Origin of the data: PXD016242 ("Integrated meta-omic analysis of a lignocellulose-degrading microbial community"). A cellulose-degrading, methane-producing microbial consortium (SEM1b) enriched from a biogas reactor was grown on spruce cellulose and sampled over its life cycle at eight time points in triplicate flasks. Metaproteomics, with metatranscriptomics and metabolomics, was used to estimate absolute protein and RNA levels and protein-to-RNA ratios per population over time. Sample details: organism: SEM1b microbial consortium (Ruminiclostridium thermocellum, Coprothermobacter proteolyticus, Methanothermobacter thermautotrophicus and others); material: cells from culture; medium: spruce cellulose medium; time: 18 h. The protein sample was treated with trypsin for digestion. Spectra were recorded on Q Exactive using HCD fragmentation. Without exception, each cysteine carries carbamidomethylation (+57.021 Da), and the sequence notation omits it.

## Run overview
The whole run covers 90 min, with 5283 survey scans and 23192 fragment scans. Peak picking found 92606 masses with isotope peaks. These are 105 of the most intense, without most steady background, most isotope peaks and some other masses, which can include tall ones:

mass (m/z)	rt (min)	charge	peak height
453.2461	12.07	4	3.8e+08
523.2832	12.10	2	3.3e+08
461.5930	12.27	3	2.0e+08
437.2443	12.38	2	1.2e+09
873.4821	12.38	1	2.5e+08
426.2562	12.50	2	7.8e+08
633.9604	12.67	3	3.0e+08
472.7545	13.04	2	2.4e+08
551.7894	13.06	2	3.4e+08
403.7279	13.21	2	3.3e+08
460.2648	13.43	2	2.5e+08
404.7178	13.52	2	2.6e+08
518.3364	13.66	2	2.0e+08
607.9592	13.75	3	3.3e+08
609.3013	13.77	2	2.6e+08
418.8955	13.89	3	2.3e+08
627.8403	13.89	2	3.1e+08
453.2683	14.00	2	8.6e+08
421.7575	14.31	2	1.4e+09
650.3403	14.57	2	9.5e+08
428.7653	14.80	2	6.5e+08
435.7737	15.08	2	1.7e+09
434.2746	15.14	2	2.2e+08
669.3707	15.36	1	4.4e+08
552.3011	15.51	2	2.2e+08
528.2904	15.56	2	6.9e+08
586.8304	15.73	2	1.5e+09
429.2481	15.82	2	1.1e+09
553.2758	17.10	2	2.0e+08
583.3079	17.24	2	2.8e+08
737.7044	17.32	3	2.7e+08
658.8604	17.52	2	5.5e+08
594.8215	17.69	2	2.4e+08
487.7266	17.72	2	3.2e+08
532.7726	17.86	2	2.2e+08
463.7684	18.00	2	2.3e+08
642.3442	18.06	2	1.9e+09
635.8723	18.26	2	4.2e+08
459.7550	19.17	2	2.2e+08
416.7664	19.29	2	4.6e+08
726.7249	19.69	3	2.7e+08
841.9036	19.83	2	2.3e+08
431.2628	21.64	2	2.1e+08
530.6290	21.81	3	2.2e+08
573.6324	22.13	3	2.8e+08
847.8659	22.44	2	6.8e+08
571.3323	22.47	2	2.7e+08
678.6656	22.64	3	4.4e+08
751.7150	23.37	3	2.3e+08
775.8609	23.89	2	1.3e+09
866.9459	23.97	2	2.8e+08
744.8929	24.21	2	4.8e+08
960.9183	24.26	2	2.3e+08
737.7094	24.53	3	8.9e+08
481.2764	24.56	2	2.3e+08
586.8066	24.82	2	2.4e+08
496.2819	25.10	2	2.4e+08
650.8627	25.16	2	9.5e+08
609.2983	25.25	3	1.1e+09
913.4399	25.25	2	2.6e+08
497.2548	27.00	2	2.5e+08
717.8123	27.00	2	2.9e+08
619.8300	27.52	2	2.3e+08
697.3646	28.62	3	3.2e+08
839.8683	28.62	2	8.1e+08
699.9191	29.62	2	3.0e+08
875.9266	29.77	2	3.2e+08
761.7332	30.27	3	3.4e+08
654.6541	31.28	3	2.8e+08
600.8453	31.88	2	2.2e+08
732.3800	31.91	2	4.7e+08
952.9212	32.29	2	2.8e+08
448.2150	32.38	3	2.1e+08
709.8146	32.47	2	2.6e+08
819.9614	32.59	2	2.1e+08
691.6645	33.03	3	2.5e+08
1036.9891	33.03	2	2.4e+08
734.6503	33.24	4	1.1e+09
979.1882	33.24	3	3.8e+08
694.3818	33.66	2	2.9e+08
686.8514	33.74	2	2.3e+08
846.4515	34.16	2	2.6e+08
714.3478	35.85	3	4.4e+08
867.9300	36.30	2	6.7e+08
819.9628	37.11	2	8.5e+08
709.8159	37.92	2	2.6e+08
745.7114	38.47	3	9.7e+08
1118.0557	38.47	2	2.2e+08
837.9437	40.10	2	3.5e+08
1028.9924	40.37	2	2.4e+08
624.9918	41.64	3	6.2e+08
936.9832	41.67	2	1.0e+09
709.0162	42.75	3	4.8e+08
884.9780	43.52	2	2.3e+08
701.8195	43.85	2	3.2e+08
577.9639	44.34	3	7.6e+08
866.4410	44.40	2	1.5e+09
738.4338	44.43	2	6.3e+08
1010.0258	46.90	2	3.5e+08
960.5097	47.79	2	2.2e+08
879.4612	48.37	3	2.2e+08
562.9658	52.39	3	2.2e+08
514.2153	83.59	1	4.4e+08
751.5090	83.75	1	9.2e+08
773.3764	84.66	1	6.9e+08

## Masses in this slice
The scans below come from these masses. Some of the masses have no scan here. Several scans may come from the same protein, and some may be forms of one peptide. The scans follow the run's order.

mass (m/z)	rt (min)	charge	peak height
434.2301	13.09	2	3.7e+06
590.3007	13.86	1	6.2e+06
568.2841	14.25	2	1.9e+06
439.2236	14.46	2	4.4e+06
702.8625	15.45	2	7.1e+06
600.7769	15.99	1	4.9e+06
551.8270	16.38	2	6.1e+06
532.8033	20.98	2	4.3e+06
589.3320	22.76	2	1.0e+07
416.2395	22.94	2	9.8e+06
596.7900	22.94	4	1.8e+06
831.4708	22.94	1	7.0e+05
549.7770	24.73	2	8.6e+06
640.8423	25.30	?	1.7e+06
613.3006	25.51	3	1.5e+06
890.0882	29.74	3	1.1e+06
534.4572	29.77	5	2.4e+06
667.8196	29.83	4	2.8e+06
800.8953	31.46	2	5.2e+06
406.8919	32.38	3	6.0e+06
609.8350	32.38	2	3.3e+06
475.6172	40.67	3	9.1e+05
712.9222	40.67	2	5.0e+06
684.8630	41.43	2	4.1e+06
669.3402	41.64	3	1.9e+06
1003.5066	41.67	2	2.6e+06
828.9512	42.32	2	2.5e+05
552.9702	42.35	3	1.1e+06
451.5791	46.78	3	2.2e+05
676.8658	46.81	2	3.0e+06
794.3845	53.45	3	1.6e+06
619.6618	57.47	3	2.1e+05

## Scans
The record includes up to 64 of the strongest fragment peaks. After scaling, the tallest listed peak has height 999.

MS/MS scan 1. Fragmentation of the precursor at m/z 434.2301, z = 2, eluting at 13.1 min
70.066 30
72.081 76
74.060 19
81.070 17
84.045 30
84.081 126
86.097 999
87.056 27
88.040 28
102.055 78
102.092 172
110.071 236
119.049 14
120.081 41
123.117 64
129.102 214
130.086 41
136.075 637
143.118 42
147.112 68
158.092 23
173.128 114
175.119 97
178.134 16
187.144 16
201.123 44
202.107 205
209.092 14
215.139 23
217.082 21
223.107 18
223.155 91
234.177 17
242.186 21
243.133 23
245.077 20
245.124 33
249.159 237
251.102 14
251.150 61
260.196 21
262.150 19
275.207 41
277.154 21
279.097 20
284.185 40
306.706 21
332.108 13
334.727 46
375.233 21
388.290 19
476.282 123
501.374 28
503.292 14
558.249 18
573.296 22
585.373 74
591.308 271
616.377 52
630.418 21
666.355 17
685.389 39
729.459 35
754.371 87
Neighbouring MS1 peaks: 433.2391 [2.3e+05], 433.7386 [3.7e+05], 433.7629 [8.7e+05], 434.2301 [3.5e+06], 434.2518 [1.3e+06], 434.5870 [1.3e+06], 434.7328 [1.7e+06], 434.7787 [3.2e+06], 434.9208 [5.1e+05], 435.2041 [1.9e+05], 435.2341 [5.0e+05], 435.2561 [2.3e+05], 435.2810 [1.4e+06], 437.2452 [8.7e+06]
Likeliest peptide: LYDTLSR [good]
Protein: Cysteine--tRNA ligase (cysS, B5Y8V4, Coprothermobacter proteolyticus)
Fragment ions: y1 (175.119) | y2 (262.150) | y3 (375.233) | y4 (476.282) | y5 (591.308) | y6 (754.371) | b2 (277.154) | y1-NH3 (158.092) | y2-NH3 (245.124) | y5-H2O (573.296) | a2 (249.159) | int. LS-CO (173.128) | int. TL-CO (187.144) | int. LS (201.123) | int. TL (215.139) | int. DT (217.082) | int. YD-CO (251.102) | int. YD (279.097) | immonium T (74.060) | immonium L/I (86.097) | immonium D (88.040) | immonium Y (136.075)

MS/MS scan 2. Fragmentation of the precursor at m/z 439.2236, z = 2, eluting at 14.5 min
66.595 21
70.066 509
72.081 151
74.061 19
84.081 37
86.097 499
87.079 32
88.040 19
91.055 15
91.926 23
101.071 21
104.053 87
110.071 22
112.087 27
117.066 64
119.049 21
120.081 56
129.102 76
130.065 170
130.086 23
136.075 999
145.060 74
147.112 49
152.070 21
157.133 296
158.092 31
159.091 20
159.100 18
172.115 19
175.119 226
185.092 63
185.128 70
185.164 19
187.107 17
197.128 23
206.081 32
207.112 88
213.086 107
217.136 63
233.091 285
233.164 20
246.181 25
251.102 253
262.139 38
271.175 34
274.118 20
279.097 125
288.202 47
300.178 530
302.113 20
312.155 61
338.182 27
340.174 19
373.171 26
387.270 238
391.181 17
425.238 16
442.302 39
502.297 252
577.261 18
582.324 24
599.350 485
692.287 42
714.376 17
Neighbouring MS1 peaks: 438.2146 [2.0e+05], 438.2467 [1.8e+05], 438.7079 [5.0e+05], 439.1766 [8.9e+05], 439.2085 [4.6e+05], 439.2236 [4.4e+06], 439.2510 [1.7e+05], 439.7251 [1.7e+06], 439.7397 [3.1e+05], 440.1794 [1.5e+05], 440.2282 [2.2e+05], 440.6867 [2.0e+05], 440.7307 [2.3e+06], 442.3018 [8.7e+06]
Likeliest peptide: YDPDVLR [firm]
Protein: Cysteine--tRNA ligase (cysS, B5Y8V4, Coprothermobacter proteolyticus)
Fragment ions: y1 (175.119) | y2 (288.202) | y3 (387.270) | y4 (502.297) | y5 (599.350) | y5^2 (300.178) | y6 (714.376) | b2 (279.097) | y1-NH3 (158.092) | y2-NH3 (271.175) | y5-NH3 (582.324) | a2 (251.102) | int. DP-CO (185.092) | int. DP (213.086) | int. PDV (312.155) | int. PDVL (425.238) | immonium P (70.066) | immonium V (72.081) | immonium L/I (86.097) | immonium D (88.040) | immonium R-NH3 (112.087) | immonium Y (136.075)

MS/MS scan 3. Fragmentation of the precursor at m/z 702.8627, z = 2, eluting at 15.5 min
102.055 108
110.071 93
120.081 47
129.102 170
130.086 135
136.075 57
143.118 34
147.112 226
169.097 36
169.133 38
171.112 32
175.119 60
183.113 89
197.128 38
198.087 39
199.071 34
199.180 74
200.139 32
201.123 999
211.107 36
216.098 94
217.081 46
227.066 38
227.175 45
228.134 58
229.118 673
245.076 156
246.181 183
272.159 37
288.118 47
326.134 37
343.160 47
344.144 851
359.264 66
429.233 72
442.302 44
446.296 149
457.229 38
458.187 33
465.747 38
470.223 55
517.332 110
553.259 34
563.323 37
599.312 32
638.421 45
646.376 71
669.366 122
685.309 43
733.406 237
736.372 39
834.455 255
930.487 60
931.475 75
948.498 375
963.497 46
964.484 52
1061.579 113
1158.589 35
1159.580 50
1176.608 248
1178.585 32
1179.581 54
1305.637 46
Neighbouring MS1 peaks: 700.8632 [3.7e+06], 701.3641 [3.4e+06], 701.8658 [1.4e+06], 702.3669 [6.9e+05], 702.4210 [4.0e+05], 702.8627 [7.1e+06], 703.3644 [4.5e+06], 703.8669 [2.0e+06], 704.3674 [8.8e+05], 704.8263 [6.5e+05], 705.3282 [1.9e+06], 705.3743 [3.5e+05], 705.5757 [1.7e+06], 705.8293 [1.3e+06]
Likeliest peptide: VEDLNTSEASIVK [firm]
Protein: Cysteine--tRNA ligase (cysS, B5Y8V4, Coprothermobacter proteolyticus)
Fragment ions: y1 (147.112) | y2 (246.181) | y3 (359.264) | y4 (446.296) | y5 (517.332) | y6 (646.376) | y7 (733.406) | y8 (834.455) | y9 (948.498) | y10 (1061.579) | y11 (1176.608) | b2 (229.118) | b3 (344.144) | b4 (457.229) | y1-H2O (129.102) | y1-NH3 (130.086) | y9-H2O (930.487) | y9-NH3 (931.475) | y9-H2O^2 (465.747) | y11-H2O (1158.589) | y11-NH3 (1159.580) | b2-H2O (211.107) | b3-H2O (326.134) | b5-H2O (553.259) | a2 (201.123) | a4 (429.233) | int. NT-H2O (198.087) | int. SE-H2O (199.071) | int. LN-CO (200.139) | int. NT (216.098) | int. SE (217.081) | int. ED-H2O (227.066) | int. LN (228.134) | int. ED (245.076) | int. ASI (272.159) | int. SEA (288.118) | int. DLN (343.160) | immonium E (102.055)

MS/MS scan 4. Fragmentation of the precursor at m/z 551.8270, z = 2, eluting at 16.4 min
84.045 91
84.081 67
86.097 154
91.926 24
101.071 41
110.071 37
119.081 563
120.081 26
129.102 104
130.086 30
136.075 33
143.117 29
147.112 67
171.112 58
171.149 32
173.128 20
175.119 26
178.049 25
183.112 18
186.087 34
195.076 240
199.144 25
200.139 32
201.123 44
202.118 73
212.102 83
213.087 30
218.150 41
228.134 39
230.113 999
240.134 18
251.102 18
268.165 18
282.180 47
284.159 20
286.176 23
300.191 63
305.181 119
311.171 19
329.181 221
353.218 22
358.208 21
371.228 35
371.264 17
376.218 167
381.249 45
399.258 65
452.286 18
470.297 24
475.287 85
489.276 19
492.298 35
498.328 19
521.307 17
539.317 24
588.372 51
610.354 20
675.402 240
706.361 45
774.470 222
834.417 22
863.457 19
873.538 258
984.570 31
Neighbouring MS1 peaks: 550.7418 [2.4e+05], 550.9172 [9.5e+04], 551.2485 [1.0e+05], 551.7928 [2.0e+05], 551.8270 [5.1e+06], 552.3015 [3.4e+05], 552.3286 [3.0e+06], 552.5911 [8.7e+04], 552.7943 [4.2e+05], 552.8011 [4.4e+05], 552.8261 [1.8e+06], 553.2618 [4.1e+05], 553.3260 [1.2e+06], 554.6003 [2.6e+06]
Likeliest peptide: TQVVSLVASAK [firm]
Protein: Cysteine--tRNA ligase (cysS, B5Y8V4, Coprothermobacter proteolyticus)
Fragment ions: y1 (147.112) | y2 (218.150) | y3 (305.181) | y4 (376.218) | y5 (475.287) | y6 (588.372) | y7 (675.402) | y8 (774.470) | y9 (873.538) | b2 (230.113) | b3 (329.181) | y1-H2O (129.102) | y1-NH3 (130.086) | y2-H2O (200.139) | y2-NH3 (201.123) | y4-H2O (358.208) | y6-NH3^2 (286.176) | y10-NH3 (984.570) | y10-H2O^2 (492.298) | b2-H2O (212.102) | b2-NH3 (213.087) | b3-H2O (311.171) | b6-H2O (610.354) | a2 (202.118) | int. VA-CO (143.117) | int. VA (171.112) | int. VV-CO (171.149) | int. VV (199.144) | int. QV (228.134) | int. VSL-H2O (282.180) | int. VSL (300.191) | int. SLVA (371.228) | int. VVSL (399.258) | immonium Q-NH3 (84.045) | immonium K-NH3 (84.081) | immonium L/I (86.097) | immonium Q (101.071)

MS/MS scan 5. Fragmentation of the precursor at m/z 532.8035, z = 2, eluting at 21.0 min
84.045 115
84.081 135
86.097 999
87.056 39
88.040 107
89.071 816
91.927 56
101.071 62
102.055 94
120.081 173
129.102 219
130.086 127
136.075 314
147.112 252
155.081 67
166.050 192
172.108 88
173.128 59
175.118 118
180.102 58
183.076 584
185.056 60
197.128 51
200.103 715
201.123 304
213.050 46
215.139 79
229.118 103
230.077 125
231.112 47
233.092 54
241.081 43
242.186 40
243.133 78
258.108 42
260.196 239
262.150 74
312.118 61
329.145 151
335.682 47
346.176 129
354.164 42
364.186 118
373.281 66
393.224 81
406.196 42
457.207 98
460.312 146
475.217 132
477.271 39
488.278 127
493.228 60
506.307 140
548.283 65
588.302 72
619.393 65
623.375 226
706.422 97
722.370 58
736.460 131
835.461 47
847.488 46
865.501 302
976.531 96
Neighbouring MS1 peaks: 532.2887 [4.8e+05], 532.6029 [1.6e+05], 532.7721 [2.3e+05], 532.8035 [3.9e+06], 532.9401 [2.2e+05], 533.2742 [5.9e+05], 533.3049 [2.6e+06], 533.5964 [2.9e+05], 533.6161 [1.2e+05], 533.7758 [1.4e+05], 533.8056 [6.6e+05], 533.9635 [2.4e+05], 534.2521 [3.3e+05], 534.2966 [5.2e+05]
Likeliest peptide: TKEM(ox)VSILK [good]
Protein: Large ribosomal subunit protein uL4 (rplD, F4LST6, Tepidanaerobacter acetatoxydans)
Fragment ions: y1 (147.112) | y2 (260.196) | y3 (373.281) | y4 (460.312) | y6 (706.422) | y7 (835.461) | y1-H2O (129.102) | y1-NH3 (130.086) | y2-H2O (242.186) | immonium E-H2O (84.045) | immonium K-NH3 (84.081) | immonium L/I (86.097) | immonium E (102.055)

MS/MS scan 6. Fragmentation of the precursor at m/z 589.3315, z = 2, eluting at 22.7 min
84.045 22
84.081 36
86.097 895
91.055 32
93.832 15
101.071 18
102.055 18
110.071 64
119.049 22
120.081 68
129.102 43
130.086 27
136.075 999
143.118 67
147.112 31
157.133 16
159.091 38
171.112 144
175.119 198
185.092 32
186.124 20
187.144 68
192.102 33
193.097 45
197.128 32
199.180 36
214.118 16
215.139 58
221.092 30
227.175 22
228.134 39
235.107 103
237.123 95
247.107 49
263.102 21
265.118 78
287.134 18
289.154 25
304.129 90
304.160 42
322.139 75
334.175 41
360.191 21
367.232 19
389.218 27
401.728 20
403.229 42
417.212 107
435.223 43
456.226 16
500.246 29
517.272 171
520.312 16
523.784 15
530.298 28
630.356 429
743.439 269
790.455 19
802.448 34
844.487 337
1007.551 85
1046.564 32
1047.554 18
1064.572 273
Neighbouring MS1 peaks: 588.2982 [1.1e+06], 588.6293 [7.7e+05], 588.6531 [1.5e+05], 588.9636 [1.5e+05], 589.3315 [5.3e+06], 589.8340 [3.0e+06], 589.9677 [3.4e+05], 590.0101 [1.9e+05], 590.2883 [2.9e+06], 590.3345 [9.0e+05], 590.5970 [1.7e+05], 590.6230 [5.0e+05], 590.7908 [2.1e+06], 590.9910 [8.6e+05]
Likeliest peptide: IGYTILNVER [firm]
Protein: D-3-phosphoglycerate dehydrogenase (Cthe_3035, A3DJV2, Acetivibrio thermocellus)
Fragment ions: y1 (175.119) | y2 (304.160) | y3 (403.229) | y4 (517.272) | y5 (630.356) | y6 (743.439) | y7 (844.487) | y8 (1007.551) | y9 (1064.572) | b2 (171.112) | b3 (334.175) | b4 (435.223) | y2-NH3 (287.134) | y4-NH3 (500.246) | y9-H2O (1046.564) | y9-NH3 (1047.554) | y9-H2O^2 (523.784) | b4-H2O (417.212) | b5-H2O (530.298) | a2 (143.118) | int. NV-CO (186.124) | int. TI-CO (187.144) | int. GY-CO (193.097) | int. TI-H2O (197.128) | int. IL-CO (199.180) | int. NV (214.118) | int. TI (215.139) | int. GY (221.092) | int. IL (227.175) | int. LN (228.134) | int. YT-CO (237.123) | int. YT-H2O (247.107) | int. YT (265.118) | int. GYT-H2O (304.129) | int. GYT (322.139) | immonium E-H2O (84.045) | immonium L/I (86.097) | immonium E (102.055) | immonium Y (136.075)

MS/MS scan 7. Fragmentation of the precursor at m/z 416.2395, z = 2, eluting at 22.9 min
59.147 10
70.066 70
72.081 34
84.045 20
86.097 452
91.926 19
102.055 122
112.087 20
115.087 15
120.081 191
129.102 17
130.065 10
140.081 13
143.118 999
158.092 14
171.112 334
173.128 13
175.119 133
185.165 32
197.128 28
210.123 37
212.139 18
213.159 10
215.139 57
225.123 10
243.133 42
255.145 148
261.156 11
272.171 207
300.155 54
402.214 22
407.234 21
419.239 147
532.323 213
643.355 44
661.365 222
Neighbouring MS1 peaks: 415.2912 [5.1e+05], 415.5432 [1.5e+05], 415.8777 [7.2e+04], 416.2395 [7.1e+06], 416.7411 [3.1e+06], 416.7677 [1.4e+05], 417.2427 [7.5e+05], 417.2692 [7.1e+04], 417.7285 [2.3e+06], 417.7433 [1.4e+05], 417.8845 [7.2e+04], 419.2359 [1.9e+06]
Likeliest peptide: GLELFPR [firm]
Protein: D-3-phosphoglycerate dehydrogenase (Cthe_3035, A3DJV2, Acetivibrio thermocellus)
Fragment ions: y1 (175.119) | y2 (272.171) | y3 (419.239) | y4 (532.323) | y5 (661.365) | b2 (171.112) | b3 (300.155) | y1-NH3 (158.092) | y2-NH3 (255.145) | y3-NH3 (402.214) | y5-H2O (643.355) | a2 (143.118) | parent-H2O^2 (407.234) | int. LE-CO (215.139) | int. LE-H2O (225.123) | int. LE (243.133) | immonium P (70.066) | immonium E-H2O (84.045) | immonium L/I (86.097) | immonium E (102.055) | immonium R-NH3 (112.087) | immonium F (120.081)

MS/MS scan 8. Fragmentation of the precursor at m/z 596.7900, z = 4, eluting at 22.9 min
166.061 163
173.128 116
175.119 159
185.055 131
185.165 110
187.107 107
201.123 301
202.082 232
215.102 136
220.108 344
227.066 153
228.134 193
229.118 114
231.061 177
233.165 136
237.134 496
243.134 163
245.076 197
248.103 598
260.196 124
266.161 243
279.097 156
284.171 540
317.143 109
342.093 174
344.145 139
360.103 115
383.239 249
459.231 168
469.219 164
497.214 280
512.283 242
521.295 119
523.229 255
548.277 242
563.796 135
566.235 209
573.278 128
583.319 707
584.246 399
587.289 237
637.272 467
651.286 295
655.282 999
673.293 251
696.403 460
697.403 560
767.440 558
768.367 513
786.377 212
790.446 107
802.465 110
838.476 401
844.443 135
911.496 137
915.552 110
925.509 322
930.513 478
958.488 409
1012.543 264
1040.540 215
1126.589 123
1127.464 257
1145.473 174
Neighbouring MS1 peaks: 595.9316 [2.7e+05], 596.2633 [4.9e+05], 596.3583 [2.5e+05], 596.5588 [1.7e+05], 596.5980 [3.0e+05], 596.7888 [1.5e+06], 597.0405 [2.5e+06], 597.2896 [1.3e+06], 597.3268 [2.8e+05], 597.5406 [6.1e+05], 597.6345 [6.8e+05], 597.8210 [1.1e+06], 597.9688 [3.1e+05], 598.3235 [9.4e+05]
Likeliest peptide: ETFHSALEDDLNSSAALAEVHK [firm]
Protein: Cysteine--tRNA ligase (cysS, B5Y8V4, Coprothermobacter proteolyticus)
Fragment ions: y2 (284.171) | y3 (383.239) | y4 (512.283) | y5 (583.319) | y6 (696.403) | y7 (767.440) | y8 (838.476) | y9 (925.509) | y10 (1012.543) | y11 (1126.589) | y11^2 (563.796) | b6 (673.293) | b7 (786.377) | b10 (1145.473) | y2-H2O (266.161) | b4-H2O (497.214) | b5-H2O (584.246) | b6-H2O (655.282) | b7-H2O (768.367) | b10-H2O (1127.464) | int. DL-CO (201.123) | int. NS (202.082) | int. ED-H2O (227.066) | int. LN (228.134) | int. DL (229.118) | int. DD (231.061) | int. VH (237.134) | int. LE (243.134) | int. ED (245.076) | int. SSAA (317.143) | int. EDD-H2O (342.093) | int. DDL (344.145) | int. EDD (360.103)

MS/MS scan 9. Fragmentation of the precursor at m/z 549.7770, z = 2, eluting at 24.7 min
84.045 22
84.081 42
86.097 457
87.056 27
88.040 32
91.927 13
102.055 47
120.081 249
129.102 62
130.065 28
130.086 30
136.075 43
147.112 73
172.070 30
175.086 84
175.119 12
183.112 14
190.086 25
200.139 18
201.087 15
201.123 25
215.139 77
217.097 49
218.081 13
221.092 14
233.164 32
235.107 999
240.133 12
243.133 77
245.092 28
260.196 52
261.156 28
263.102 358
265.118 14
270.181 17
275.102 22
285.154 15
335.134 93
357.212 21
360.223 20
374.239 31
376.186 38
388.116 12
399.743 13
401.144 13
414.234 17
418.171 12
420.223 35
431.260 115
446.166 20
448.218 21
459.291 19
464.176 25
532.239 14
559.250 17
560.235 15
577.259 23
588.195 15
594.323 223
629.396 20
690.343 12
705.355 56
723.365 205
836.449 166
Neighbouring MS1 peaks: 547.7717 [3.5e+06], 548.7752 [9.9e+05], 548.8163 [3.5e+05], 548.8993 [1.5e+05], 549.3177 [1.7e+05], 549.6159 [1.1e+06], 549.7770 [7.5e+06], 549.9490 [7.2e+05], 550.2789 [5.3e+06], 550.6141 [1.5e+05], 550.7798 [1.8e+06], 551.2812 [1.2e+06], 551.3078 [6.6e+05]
Likeliest peptide: DFLEYGNIK [firm]
Protein: D-3-phosphoglycerate dehydrogenase (Cthe_3035, A3DJV2, Acetivibrio thermocellus)
Fragment ions: y1 (147.112) | y2 (260.196) | y3 (374.239) | y4 (431.260) | y5 (594.323) | y6 (723.365) | y7 (836.449) | b2 (263.102) | b3 (376.186) | y1-H2O (129.102) | y1-NH3 (130.086) | y3-NH3 (357.212) | y4-NH3 (414.234) | y6-H2O (705.355) | b2-H2O (245.092) | a1 (88.040) | a2 (235.107) | int. GN (172.070) | int. LE-CO (215.139) | int. YG (221.092) | int. LE (243.133) | int. GNI (285.154) | int. YGN (335.134) | int. YGNI (448.218) | int. EYGN (464.176) | immonium E-H2O (84.045) | immonium K-NH3 (84.081) | immonium L/I (86.097) | immonium N (87.056) | immonium E (102.055) | immonium F (120.081) | immonium Y (136.075)

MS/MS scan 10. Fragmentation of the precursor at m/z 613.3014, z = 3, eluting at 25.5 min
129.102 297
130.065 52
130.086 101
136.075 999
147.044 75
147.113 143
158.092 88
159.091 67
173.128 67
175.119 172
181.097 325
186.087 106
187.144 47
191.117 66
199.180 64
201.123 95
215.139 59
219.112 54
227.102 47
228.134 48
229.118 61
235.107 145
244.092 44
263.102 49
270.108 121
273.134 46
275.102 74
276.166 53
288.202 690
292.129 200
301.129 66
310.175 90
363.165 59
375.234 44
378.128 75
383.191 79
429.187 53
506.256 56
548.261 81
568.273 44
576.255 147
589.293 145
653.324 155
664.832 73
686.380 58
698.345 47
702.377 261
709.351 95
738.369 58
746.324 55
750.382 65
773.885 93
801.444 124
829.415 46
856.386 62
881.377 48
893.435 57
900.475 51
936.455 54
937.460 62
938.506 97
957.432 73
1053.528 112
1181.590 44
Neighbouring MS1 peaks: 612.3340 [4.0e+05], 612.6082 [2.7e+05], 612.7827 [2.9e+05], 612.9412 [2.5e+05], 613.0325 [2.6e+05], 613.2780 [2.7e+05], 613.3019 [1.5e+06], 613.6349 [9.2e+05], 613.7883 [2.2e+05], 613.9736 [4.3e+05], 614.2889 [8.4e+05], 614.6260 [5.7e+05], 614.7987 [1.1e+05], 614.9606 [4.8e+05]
Likeliest peptide: YQAFFQDHVLGEDLR [firm]
Protein: Phosphoenolpyruvate carboxylase (ppcA, A0A842YQN1, Methanothermobacter thermautotrophicus)
Fragment ions: y1 (175.119) | y2 (288.202) | y5 (589.293) | y6 (702.377) | y7 (801.444) | y8 (938.506) | y9 (1053.528) | y10 (1181.590) | y11^2 (664.832) | y12^2 (738.369) | y13^2 (773.885) | b2 (292.129) | b3 (363.165) | y1-NH3 (158.092) | b2-NH3 (275.102) | int. AF-CO (191.117) | int. DL-CO (201.123) | int. AF (219.112) | int. DL (229.118) | int. QD (244.092) | immonium Y (136.075)

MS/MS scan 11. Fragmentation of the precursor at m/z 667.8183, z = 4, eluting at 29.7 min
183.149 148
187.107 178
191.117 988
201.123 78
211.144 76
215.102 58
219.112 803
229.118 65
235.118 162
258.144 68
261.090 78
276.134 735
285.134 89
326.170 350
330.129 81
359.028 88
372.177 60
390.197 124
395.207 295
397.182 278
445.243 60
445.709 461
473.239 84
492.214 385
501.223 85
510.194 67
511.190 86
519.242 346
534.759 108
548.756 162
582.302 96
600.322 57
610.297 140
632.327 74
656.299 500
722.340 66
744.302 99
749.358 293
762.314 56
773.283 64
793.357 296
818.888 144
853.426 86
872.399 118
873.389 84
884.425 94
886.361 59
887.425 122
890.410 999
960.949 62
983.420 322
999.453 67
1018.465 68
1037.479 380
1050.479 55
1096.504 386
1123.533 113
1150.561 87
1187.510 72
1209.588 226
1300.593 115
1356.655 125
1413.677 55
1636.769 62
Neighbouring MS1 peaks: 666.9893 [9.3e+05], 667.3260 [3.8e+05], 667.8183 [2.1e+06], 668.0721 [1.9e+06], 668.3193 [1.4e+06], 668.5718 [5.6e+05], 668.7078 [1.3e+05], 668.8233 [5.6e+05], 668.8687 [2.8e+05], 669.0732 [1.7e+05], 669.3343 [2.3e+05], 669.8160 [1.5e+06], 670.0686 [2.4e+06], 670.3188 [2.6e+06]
Likeliest peptide: FAGFPLDFHGGGSDLIFPHHENEK [firm]
Protein: Cysteine--tRNA ligase (cysS, B5Y8V4, Coprothermobacter proteolyticus)
Fragment ions: y3 (390.197) | y4 (519.242) | y5 (656.299) | y6 (793.357) | y6^2 (397.182) | y7 (890.410) | y7^2 (445.709) | y8 (1037.479) | y9 (1150.561) | y10^2 (632.327) | y15 (1636.769) | y15^2 (818.888) | y16^2 (887.425) | y17^2 (960.949) | y18^2 (1018.465) | y20^2 (1123.533) | y20^3 (749.358) | b2 (219.112) | b3 (276.134) | y2-H2O (258.144) | y7-H2O (872.399) | y7-NH3 (873.389) | a2 (191.117) | int. PL-CO (183.149) | int. LD-CO (201.123) | int. PL (211.144) | int. LD (229.118) | int. PH (235.118) | int. FH (285.134) | int. PLD (326.170) | int. PHH (372.177) | int. FPLD (473.239) | int. PHHE (501.223) | int. HENE (510.194) | int. PLDFH (610.297) | int. PHHENE (744.302)

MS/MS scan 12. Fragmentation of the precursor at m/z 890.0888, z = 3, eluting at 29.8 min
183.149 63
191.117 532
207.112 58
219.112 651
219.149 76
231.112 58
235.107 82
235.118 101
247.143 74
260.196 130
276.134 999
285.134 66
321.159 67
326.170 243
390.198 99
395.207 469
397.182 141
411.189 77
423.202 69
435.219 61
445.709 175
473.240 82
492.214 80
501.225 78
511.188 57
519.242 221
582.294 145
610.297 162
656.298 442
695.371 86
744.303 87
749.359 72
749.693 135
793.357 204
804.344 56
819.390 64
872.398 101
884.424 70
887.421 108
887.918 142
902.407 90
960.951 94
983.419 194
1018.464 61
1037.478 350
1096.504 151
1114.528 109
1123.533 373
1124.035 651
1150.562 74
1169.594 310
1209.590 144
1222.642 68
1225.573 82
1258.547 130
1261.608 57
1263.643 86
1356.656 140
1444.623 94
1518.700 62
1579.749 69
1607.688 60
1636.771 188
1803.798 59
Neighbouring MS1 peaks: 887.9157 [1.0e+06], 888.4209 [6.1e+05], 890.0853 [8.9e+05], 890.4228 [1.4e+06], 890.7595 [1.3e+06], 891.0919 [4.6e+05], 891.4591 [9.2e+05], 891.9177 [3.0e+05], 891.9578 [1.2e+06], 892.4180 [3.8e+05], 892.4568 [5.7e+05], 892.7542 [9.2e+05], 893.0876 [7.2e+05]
Same neutral mass as scan 11, at another charge and at about the same time. Shared peaks include that scan's y7^2, y8, y9, y15, y16^2, y17^2, y18^2 and y20^2.
Likeliest peptide: FAGFPLDFHGGGSDLIFPHHENEK [firm]
Protein: Cysteine--tRNA ligase (cysS, B5Y8V4, Coprothermobacter proteolyticus)
Fragment ions: y3 (390.198) | y4 (519.242) | y5 (656.298) | y6 (793.357) | y6^2 (397.182) | y7^2 (445.709) | y8 (1037.478) | y9 (1150.562) | y10 (1263.643) | y14 (1579.749) | y15 (1636.771) | y16^2 (887.421) | y17^2 (960.951) | y18^2 (1018.464) | y20^2 (1123.533) | y22^2 (1225.573) | b2 (219.112) | b3 (276.134) | b4 (423.202) | b15 (1518.700) | y4-H2O (501.225) | y7-H2O (872.398) | y20-H2O^2 (1114.528) | a2 (191.117) | a4 (395.207) | int. PH (235.118) | int. FH (285.134) | int. PLD (326.170) | int. FPLD (473.240) | int. PLDFH (610.297) | int. PHHENE (744.303) | y16^2 13C (887.918) | y20^2 13C (1124.035)

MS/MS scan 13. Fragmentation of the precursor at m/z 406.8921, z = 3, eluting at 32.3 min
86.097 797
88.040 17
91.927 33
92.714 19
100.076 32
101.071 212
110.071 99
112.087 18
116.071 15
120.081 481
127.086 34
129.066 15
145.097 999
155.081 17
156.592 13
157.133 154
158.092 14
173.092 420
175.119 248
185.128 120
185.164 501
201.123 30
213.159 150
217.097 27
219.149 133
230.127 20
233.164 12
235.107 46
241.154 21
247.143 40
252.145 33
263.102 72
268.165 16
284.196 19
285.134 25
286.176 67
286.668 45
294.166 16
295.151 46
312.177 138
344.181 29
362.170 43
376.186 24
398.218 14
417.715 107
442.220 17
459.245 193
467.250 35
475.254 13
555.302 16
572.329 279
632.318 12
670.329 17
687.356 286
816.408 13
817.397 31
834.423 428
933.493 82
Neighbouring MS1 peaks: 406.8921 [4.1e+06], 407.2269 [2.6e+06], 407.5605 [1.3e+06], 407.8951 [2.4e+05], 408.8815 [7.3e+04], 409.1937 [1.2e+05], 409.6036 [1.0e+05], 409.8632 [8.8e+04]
Likeliest peptide: TALVFDLFHR [firm]
Protein: Cysteine--tRNA ligase (cysS, B5Y8V4, Coprothermobacter proteolyticus)
Fragment ions: y1 (175.119) | y2 (312.177) | y2^2 (156.592) | y3 (459.245) | y3^2 (230.127) | y4 (572.329) | y4^2 (286.668) | y5 (687.356) | y5^2 (344.181) | y6 (834.423) | y6^2 (417.715) | y7 (933.493) | y7^2 (467.250) | b2 (173.092) | b3 (286.176) | y1-NH3 (158.092) | y2-H2O (294.166) | y2-NH3 (295.151) | y3-NH3 (442.220) | y4-NH3 (555.302) | y5-NH3 (670.329) | y6-H2O (816.408) | y6-NH3 (817.397) | b2-H2O (155.081) | b3-H2O (268.165) | a2 (145.097) | int. AL-CO (157.133) | int. AL (185.128) | int. LV-CO (185.164) | int. LV (213.159) | int. VF-CO (219.149) | int. FD-CO (235.107) | int. VF (247.143) | int. FD (263.102) | int. ALV (284.196) | int. FH (285.134) | int. VFD (362.170) | int. FDL (376.186) | int. LFH (398.218) | int. LVFD (475.254) | immonium L/I (86.097) | immonium D (88.040) | immonium H (110.071) | immonium R-NH3 (112.087) | immonium F (120.081)

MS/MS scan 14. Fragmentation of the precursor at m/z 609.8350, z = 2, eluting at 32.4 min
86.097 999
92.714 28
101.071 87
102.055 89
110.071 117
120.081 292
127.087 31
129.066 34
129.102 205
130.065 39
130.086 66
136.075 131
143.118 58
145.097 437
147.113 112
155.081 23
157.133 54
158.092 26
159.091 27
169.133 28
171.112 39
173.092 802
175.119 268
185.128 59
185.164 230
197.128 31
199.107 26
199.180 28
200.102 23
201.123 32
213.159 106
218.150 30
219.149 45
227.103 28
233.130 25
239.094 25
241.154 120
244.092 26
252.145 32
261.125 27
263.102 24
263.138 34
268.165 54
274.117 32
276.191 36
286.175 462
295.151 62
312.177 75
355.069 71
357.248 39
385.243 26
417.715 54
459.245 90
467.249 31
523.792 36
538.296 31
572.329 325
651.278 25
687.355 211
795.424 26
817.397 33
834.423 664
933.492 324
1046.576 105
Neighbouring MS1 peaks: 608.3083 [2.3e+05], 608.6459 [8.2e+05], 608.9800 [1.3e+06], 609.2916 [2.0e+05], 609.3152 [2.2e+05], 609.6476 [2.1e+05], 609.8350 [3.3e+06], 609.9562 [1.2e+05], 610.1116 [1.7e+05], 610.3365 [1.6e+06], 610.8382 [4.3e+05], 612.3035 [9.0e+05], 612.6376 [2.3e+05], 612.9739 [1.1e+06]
Same neutral mass as scan 13, in a different charge state and at about the same time. Shared peaks include scan 13's y2, y3, y4, y5, y6, y6^2, y7 and y7^2.
Likeliest peptide: TALVFDLFHR [firm]
Protein: Cysteine--tRNA ligase (cysS, B5Y8V4, Coprothermobacter proteolyticus)
Fragment ions: y1 (175.119) | y2 (312.177) | y3 (459.245) | y4 (572.329) | y5 (687.355) | y6 (834.423) | y6^2 (417.715) | y7 (933.492) | y7^2 (467.249) | y8 (1046.576) | y8^2 (523.792) | b2 (173.092) | b3 (286.175) | b4 (385.243) | y1-NH3 (158.092) | y2-NH3 (295.151) | y6-NH3 (817.397) | b2-H2O (155.081) | b3-H2O (268.165) | a2 (145.097) | a4 (357.248) | int. AL-CO (157.133) | int. AL (185.128) | int. LV-CO (185.164) | int. LV (213.159) | int. FD (263.102) | immonium L/I (86.097) | immonium H (110.071) | immonium F (120.081)

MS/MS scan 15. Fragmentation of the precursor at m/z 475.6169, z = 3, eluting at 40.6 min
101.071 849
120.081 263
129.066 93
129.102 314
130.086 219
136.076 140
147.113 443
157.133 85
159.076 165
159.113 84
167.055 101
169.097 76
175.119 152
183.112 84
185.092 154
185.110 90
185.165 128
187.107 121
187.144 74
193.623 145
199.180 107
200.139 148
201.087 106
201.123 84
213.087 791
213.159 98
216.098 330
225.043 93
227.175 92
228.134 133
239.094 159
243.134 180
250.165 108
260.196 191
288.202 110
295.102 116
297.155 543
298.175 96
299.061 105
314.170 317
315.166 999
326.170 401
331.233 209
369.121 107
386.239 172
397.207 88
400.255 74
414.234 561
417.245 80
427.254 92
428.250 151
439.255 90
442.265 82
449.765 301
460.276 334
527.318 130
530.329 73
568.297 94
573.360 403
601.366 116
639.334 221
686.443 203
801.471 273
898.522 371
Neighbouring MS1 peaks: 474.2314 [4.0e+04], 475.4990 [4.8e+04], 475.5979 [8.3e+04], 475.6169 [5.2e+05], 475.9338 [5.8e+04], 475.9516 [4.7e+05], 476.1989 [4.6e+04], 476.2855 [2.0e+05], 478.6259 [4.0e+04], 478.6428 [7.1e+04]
Likeliest peptide: VSQVIPDIIEAIK [firm]
Protein: Cysteine--tRNA ligase (cysS, B5Y8V4, Coprothermobacter proteolyticus)
Fragment ions: y1 (147.113) | y2 (260.196) | y3 (331.233) | y4 (460.276) | y5 (573.360) | y6 (686.443) | y7 (801.471) | y8 (898.522) | y8^2 (449.765) | b2 (187.107) | b3 (315.166) | b4 (414.234) | b5 (527.318) | y1-H2O (129.102) | y1-NH3 (130.086) | y4-H2O (442.265) | b2-H2O (169.097) | b3-H2O (297.155) | b4-NH3 (397.207) | a2 (159.113) | a4 (386.239) | int. PD-CO (185.092) | int. VI-CO (185.165) | int. II-CO (199.180) | int. QV-CO (200.139) | int. EA (201.087) | int. PD (213.087) | int. VI (213.159) | int. SQ (216.098) | int. II (227.175) | int. QV (228.134) | int. IE (243.134) | int. IEA (314.170) | int. IPD (326.170) | int. IIEA (427.254) | int. SQVI (428.250) | int. IPDI (439.255) | int. PDIIE (568.297) | int. PDIIEA (639.334) | immonium Q (101.071)

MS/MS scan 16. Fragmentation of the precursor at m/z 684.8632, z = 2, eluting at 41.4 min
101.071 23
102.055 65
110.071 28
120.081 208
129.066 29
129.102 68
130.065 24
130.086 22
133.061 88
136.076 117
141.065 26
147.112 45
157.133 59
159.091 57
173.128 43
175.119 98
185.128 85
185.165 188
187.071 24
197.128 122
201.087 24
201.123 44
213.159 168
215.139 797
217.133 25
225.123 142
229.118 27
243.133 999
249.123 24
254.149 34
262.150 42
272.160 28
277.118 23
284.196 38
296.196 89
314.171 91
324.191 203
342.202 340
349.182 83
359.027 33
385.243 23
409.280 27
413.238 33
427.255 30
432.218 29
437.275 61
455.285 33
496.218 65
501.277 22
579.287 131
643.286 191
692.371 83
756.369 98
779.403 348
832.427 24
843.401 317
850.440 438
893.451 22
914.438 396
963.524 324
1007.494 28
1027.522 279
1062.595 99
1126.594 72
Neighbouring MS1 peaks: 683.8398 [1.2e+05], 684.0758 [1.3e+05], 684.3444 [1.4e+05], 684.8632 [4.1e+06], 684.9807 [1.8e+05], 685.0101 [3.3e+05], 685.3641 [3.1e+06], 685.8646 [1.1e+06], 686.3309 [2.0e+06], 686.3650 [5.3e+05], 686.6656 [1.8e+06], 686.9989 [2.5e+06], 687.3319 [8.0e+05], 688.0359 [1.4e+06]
Likeliest peptide: ELVLASLFM(ox)SSR [firm]
Protein: D-3-phosphoglycerate dehydrogenase (Cthe_3035, A3DJV2, Acetivibrio thermocellus)
Fragment ions: y1 (175.119) | y2 (262.150) | y3 (349.182) | y4 (496.218) | y5 (643.286) | y6 (756.369) | y7 (843.401) | y8 (914.438) | y9 (1027.522) | y10 (1126.594) | b2 (243.133) | b3 (342.202) | b4 (455.285) | y4-CH4SO (432.218) | y5-CH4SO (579.287) | y6-CH4SO (692.371) | y7-CH4SO (779.403) | y8-CH4SO (850.440) | y9-CH4SO (963.524) | y10-CH4SO (1062.595) | b2-H2O (225.123) | b3-H2O (324.191) | b4-H2O (437.275) | a1 (102.055) | a2 (215.139) | int. LA-CO (157.133) | int. SL-CO (173.128) | int. LA (185.128) | int. LV-CO (185.165) | int. SL (201.123) | int. LV (213.159) | int. LAS-H2O (254.149) | int. LAS (272.160) | int. VLA (284.196) | int. LASL (385.243) | immonium F (120.081)

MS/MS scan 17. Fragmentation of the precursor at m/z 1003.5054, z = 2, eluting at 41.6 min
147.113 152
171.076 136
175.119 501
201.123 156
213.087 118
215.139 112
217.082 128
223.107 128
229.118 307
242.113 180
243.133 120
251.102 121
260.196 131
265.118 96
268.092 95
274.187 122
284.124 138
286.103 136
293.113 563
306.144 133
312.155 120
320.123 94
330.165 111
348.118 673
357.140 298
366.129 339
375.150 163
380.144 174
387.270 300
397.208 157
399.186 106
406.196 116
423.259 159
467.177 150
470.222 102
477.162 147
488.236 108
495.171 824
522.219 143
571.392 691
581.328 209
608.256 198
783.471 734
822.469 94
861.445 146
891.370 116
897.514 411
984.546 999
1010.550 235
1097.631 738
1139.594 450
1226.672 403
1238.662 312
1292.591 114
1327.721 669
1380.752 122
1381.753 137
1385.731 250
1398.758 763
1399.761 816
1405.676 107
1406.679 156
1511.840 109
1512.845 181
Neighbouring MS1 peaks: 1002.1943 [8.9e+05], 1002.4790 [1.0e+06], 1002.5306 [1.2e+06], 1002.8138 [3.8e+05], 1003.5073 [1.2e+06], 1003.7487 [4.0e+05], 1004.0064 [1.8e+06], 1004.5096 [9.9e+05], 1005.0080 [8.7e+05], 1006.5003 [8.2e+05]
Likeliest peptide: DSYEIATEISNPDAILVR [firm]
Protein: D-3-phosphoglycerate dehydrogenase (Cthe_3035, A3DJV2, Acetivibrio thermocellus)
Fragment ions: y1 (175.119) | y2 (274.187) | y3 (387.270) | y5 (571.392) | y7 (783.471) | y8 (897.514) | y9 (984.546) | y10 (1097.631) | y11 (1226.672) | y12 (1327.721) | y13 (1398.758) | y14 (1511.840) | b3 (366.129) | b4 (495.171) | b5 (608.256) | y13-H2O (1380.752) | b3-H2O (348.118) | b4-H2O (477.162) | b8-H2O (891.370) | a4 (467.177) | int. IS (201.123) | int. PD (213.087) | int. EI-CO (215.139) | int. SY-CO (223.107) | int. EI (243.133) | int. SY (251.102) | int. YE-CO (265.118) | int. PDA (284.124) | int. YE (293.113) | int. EIS-H2O (312.155) | int. EIS (330.165) | int. SYE (380.144) | int. PDAI (397.208) | int. YEI (406.196) | y13-H2O 13C (1381.753) | y13 13C (1399.761) | y14 13C (1512.845)

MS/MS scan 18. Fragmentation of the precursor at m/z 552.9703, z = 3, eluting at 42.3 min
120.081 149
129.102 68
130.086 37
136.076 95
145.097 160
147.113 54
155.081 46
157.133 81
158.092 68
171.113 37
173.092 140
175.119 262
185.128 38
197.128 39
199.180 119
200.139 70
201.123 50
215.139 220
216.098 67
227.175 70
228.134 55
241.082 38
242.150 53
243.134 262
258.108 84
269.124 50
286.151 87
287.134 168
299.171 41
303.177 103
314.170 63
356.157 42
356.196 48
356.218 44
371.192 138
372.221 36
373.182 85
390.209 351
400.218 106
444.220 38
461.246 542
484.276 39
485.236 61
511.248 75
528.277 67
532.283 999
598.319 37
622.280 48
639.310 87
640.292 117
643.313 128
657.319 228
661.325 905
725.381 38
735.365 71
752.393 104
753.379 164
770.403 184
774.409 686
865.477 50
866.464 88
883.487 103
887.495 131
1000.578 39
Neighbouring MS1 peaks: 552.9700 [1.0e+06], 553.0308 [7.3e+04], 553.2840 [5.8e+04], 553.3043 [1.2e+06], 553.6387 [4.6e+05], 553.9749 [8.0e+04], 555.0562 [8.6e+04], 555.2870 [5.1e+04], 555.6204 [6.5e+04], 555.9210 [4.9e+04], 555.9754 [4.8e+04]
Likeliest peptide: TANLQELILEAASQR [firm]
Protein: Phosphoenolpyruvate carboxylase (ppcA, A0A842YQN1, Methanothermobacter thermautotrophicus)
Fragment ions: y1 (175.119) | y2 (303.177) | y3 (390.209) | y4 (461.246) | y5 (532.283) | y6 (661.325) | y7 (774.409) | y8 (887.495) | y9 (1000.578) | b2 (173.092) | b3 (287.134) | b4 (400.218) | b5 (528.277) | b6 (657.319) | b7 (770.403) | b8 (883.487) | y1-NH3 (158.092) | y2-NH3 (286.151) | y3-NH3 (373.182) | y4-NH3 (444.220) | y6-H2O (643.313) | b2-H2O (155.081) | b3-H2O (269.124) | b5-NH3 (511.248) | b6-H2O (639.310) | b6-NH3 (640.292) | b7-H2O (752.393) | b7-NH3 (753.379) | b8-H2O (865.477) | b8-NH3 (866.464) | a2 (145.097) | a4 (372.221) | int. LI-CO (199.180) | int. NL-CO (200.139) | int. EL-CO (215.139) | int. SQ (216.098) | int. LI (227.175) | int. NL (228.134) | int. LQ (242.150) | int. EL (243.134) | int. QE (258.108) | int. ANL (299.171) | int. LEA (314.170) | int. ELI (356.218) | int. LQE (371.192) | int. LQEL (484.276) | int. NLQE (485.236)

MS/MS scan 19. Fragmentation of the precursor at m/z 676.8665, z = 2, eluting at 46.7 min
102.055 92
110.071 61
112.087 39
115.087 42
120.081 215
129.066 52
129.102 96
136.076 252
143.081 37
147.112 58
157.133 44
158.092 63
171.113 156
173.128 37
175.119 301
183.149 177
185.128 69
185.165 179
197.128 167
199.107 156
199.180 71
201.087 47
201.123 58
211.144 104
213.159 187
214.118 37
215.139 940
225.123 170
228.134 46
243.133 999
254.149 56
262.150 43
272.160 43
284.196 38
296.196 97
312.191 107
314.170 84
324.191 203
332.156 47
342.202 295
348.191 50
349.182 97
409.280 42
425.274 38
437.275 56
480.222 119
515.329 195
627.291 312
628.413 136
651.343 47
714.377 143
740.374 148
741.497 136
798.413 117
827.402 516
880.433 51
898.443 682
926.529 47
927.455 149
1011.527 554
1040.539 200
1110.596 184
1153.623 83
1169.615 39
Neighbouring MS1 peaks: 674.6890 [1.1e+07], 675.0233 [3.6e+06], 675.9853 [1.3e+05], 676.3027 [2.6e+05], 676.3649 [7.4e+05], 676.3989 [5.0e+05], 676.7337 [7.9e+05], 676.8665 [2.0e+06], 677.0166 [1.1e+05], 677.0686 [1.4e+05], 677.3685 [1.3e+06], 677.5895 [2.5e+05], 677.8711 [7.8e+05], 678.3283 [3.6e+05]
Relative to scan 16, the neutral mass is about 15.99 Da lighter. The peaks in common include that scan's b2, b3, y1, y2 and y3. Shifted by that mass: scan 16's y4 to 480.222, y5 to 627.291, y6 to 740.374, y7 to 827.402, y8 to 898.443.
Likeliest peptide: ELVLASLFMSSR [firm]
Protein: D-3-phosphoglycerate dehydrogenase (Cthe_3035, A3DJV2, Acetivibrio thermocellus)
Fragment ions: y1 (175.119) | y2 (262.150) | y3 (349.182) | y4 (480.222) | y5 (627.291) | y6 (740.374) | y7 (827.402) | y8 (898.443) | y9 (1011.527) | y10 (1110.596) | b2 (243.133) | b3 (342.202) | y1-NH3 (158.092) | y3-NH3 (332.156) | y8-H2O (880.433) | b2-H2O (225.123) | b3-H2O (324.191) | b4-H2O (437.275) | a1 (102.055) | a2 (215.139) | int. LA-CO (157.133) | int. SL-CO (173.128) | int. LA (185.128) | int. LV-CO (185.165) | int. SL (201.123) | int. LV (213.159) | int. LAS-H2O (254.149) | int. LAS (272.160) | int. VLA (284.196) | int. SLF (348.191) | immonium R-NH3 (112.087) | immonium F (120.081)
Further peaks fit a co-eluting peptide: TPILEFSELFR, charge 2, m/z 676.37; its peaks: b2 (199.107) | b3 (312.191) | b4 (425.274) | y5 (651.343) | y6 (798.413) | y7 (927.455) | y8 (1040.539) | y9 (1153.623)

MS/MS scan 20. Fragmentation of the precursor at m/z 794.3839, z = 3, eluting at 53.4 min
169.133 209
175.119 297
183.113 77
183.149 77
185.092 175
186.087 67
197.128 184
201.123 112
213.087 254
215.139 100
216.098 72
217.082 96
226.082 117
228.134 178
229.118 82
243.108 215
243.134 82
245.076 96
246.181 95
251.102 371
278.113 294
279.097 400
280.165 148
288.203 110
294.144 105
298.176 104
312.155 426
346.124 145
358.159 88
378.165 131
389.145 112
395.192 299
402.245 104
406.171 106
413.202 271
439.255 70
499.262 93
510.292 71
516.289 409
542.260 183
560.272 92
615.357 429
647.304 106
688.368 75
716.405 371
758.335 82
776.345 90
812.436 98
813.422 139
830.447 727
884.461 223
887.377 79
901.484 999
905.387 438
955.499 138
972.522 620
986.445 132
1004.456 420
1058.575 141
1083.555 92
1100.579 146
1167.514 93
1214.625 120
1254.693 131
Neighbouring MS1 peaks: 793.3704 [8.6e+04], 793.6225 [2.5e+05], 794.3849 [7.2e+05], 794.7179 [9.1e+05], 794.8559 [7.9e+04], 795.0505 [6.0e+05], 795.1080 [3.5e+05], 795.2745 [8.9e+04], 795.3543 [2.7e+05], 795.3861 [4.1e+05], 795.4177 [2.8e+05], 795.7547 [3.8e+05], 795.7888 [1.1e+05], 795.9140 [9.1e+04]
Likeliest peptide: DPVTFSEEVYNQAANTVNNLR [firm]
Protein: Cysteine--tRNA ligase (cysS, B5Y8V4, Coprothermobacter proteolyticus)
Fragment ions: y1 (175.119) | y2 (288.203) | y3 (402.245) | y4 (516.289) | y5 (615.357) | y6 (716.405) | y7 (830.447) | y8 (901.484) | y9 (972.522) | y10 (1100.579) | y11 (1214.625) | b2 (213.087) | b3 (312.155) | b4 (413.202) | b5 (560.272) | b6 (647.304) | b7 (776.345) | b8 (905.387) | b9 (1004.456) | b10 (1167.514) | y4-NH3 (499.262) | y7-H2O (812.436) | y7-NH3 (813.422) | y8-NH3 (884.461) | y9-NH3 (955.499) | y10-NH3 (1083.555) | b3-H2O (294.144) | b4-H2O (395.192) | b5-H2O (542.260) | b7-H2O (758.335) | b8-H2O (887.377) | b9-H2O (986.445) | a2 (185.092) | int. PV-CO (169.133) | int. VT-H2O (183.113) | int. AN (186.087) | int. PV (197.128) | int. VT (201.123) | int. NT (216.098) | int. SE (217.082) | int. NL (228.134) | int. EV (229.118) | int. NQ (243.108) | int. YN (278.113) | int. PVT-H2O (280.165) | int. PVT (298.176) | int. SEE (346.124) | int. EEV (358.159) | int. YNQ (406.171)

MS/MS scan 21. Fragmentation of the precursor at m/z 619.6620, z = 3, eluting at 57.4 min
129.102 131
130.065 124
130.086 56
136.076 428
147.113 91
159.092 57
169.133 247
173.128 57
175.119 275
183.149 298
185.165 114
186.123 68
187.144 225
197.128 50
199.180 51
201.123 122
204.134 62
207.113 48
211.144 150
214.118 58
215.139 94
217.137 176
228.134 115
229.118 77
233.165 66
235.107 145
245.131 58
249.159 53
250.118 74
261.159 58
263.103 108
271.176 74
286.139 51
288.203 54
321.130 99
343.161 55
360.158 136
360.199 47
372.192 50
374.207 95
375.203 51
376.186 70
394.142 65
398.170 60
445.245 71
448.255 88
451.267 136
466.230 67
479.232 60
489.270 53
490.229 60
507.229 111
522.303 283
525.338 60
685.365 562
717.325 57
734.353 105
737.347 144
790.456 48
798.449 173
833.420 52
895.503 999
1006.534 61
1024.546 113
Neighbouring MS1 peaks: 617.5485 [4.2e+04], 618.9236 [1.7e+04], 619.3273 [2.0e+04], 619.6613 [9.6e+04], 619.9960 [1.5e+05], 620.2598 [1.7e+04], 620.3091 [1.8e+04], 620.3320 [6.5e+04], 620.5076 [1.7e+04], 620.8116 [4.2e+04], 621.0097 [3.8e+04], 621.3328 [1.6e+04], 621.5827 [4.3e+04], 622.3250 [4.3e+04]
Likeliest peptide: LMDFLNVEPLYAYIR [good]
Protein: Cysteine--tRNA ligase (cysS, B5Y8V4, Coprothermobacter proteolyticus)
Fragment ions: y1 (175.119) | y2 (288.203) | y3 (451.267) | y4 (522.303) | y5 (685.365) | y6 (798.449) | y7 (895.503) | y7^2 (448.255) | y8 (1024.546) | b2 (245.131) | b3 (360.158) | b4 (507.229) | b6 (734.353) | b7 (833.420) | y2-NH3 (271.176) | y8-H2O (1006.534) | b6-NH3 (717.325) | a2 (217.137) | a4 (479.232) | int. PL-CO (183.149) | int. NV-CO (186.123) | int. VE-CO (201.123) | int. YA-CO (207.113) | int. PL (211.144) | int. NV (214.118) | int. LN (228.134) | int. VE (229.118) | int. FL-CO (233.165) | int. YA (235.107) | int. FL (261.159) | int. DF (263.103) | int. NVE (343.161) | int. PLY (374.207) | int. FLN (375.203) | int. DFL (376.186) | int. MDF (394.142) | int. YAY (398.170) | int. PLYA (445.245) | int. DFLN (490.229) | immonium Y (136.076)

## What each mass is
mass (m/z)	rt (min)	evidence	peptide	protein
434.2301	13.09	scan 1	LYDTLSR	cysS
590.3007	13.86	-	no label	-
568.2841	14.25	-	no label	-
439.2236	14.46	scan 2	YDPDVLR	cysS
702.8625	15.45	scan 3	VEDLNTSEASIVK	cysS
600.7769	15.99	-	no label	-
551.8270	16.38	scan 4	TQVVSLVASAK	cysS
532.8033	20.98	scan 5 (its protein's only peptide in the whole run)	TKEM(ox)VSILK	rplD (rests on one peptide)
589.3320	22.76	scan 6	IGYTILNVER	D-3-phosphoglycerate dehydrogenase (A3DJV2)
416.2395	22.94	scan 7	GLELFPR	D-3-phosphoglycerate dehydrogenase (A3DJV2)
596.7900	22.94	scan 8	ETFHSALEDDLNSSAALAEVHK	cysS
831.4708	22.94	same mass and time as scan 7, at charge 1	GLELFPR	D-3-phosphoglycerate dehydrogenase (A3DJV2)
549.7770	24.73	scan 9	DFLEYGNIK	D-3-phosphoglycerate dehydrogenase (A3DJV2)
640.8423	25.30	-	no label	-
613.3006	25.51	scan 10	YQAFFQDHVLGEDLR	ppcA
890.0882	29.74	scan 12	FAGFPLDFHGGGSDLIFPHHENEK	cysS
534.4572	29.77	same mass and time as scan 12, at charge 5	FAGFPLDFHGGGSDLIFPHHENEK	cysS
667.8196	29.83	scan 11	FAGFPLDFHGGGSDLIFPHHENEK	cysS
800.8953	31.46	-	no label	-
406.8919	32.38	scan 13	TALVFDLFHR	cysS
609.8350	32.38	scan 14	TALVFDLFHR	cysS
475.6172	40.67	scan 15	VSQVIPDIIEAIK	cysS
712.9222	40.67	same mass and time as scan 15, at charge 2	VSQVIPDIIEAIK	cysS
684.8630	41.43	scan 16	ELVLASLFM(ox)SSR	D-3-phosphoglycerate dehydrogenase (A3DJV2)
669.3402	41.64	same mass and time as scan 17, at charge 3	DSYEIATEISNPDAILVR	D-3-phosphoglycerate dehydrogenase (A3DJV2)
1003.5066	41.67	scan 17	DSYEIATEISNPDAILVR	D-3-phosphoglycerate dehydrogenase (A3DJV2)
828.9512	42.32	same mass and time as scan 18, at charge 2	TANLQELILEAASQR	ppcA
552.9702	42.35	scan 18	TANLQELILEAASQR	ppcA
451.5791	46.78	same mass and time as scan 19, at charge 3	ELVLASLFMSSR	D-3-phosphoglycerate dehydrogenase (A3DJV2)
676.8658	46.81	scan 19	ELVLASLFMSSR	D-3-phosphoglycerate dehydrogenase (A3DJV2)
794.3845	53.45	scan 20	DPVTFSEEVYNQAANTVNNLR	cysS
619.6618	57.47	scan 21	LMDFLNVEPLYAYIR	cysS

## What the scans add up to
- Scans 1, 2, 3, 4, 8, 11, 12, 13, 14, 15, 20 and 21: 10 peptides of Cysteine--tRNA ligase (cysS, B5Y8V4, Coprothermobacter proteolyticus). These scans cover residues 3-9, 42-51, 98-125, 216-239, 285-291, 301-321, 338-370 and 377-389 of its 460 residues.
- Scans 6, 7, 9, 16, 17 and 19: 5 peptides of D-3-phosphoglycerate dehydrogenase (Cthe_3035, A3DJV2, Acetivibrio thermocellus). These scans cover residues 14-38, 89-100, 294-302 and 356-365 of its 391 residues.
- Scans 10 and 18: 2 peptides of Phosphoenolpyruvate carboxylase (ppcA, A0A842YQN1, Methanothermobacter thermautotrophicus). These scans cover residues 68-82 and 465-479 of its 483 residues.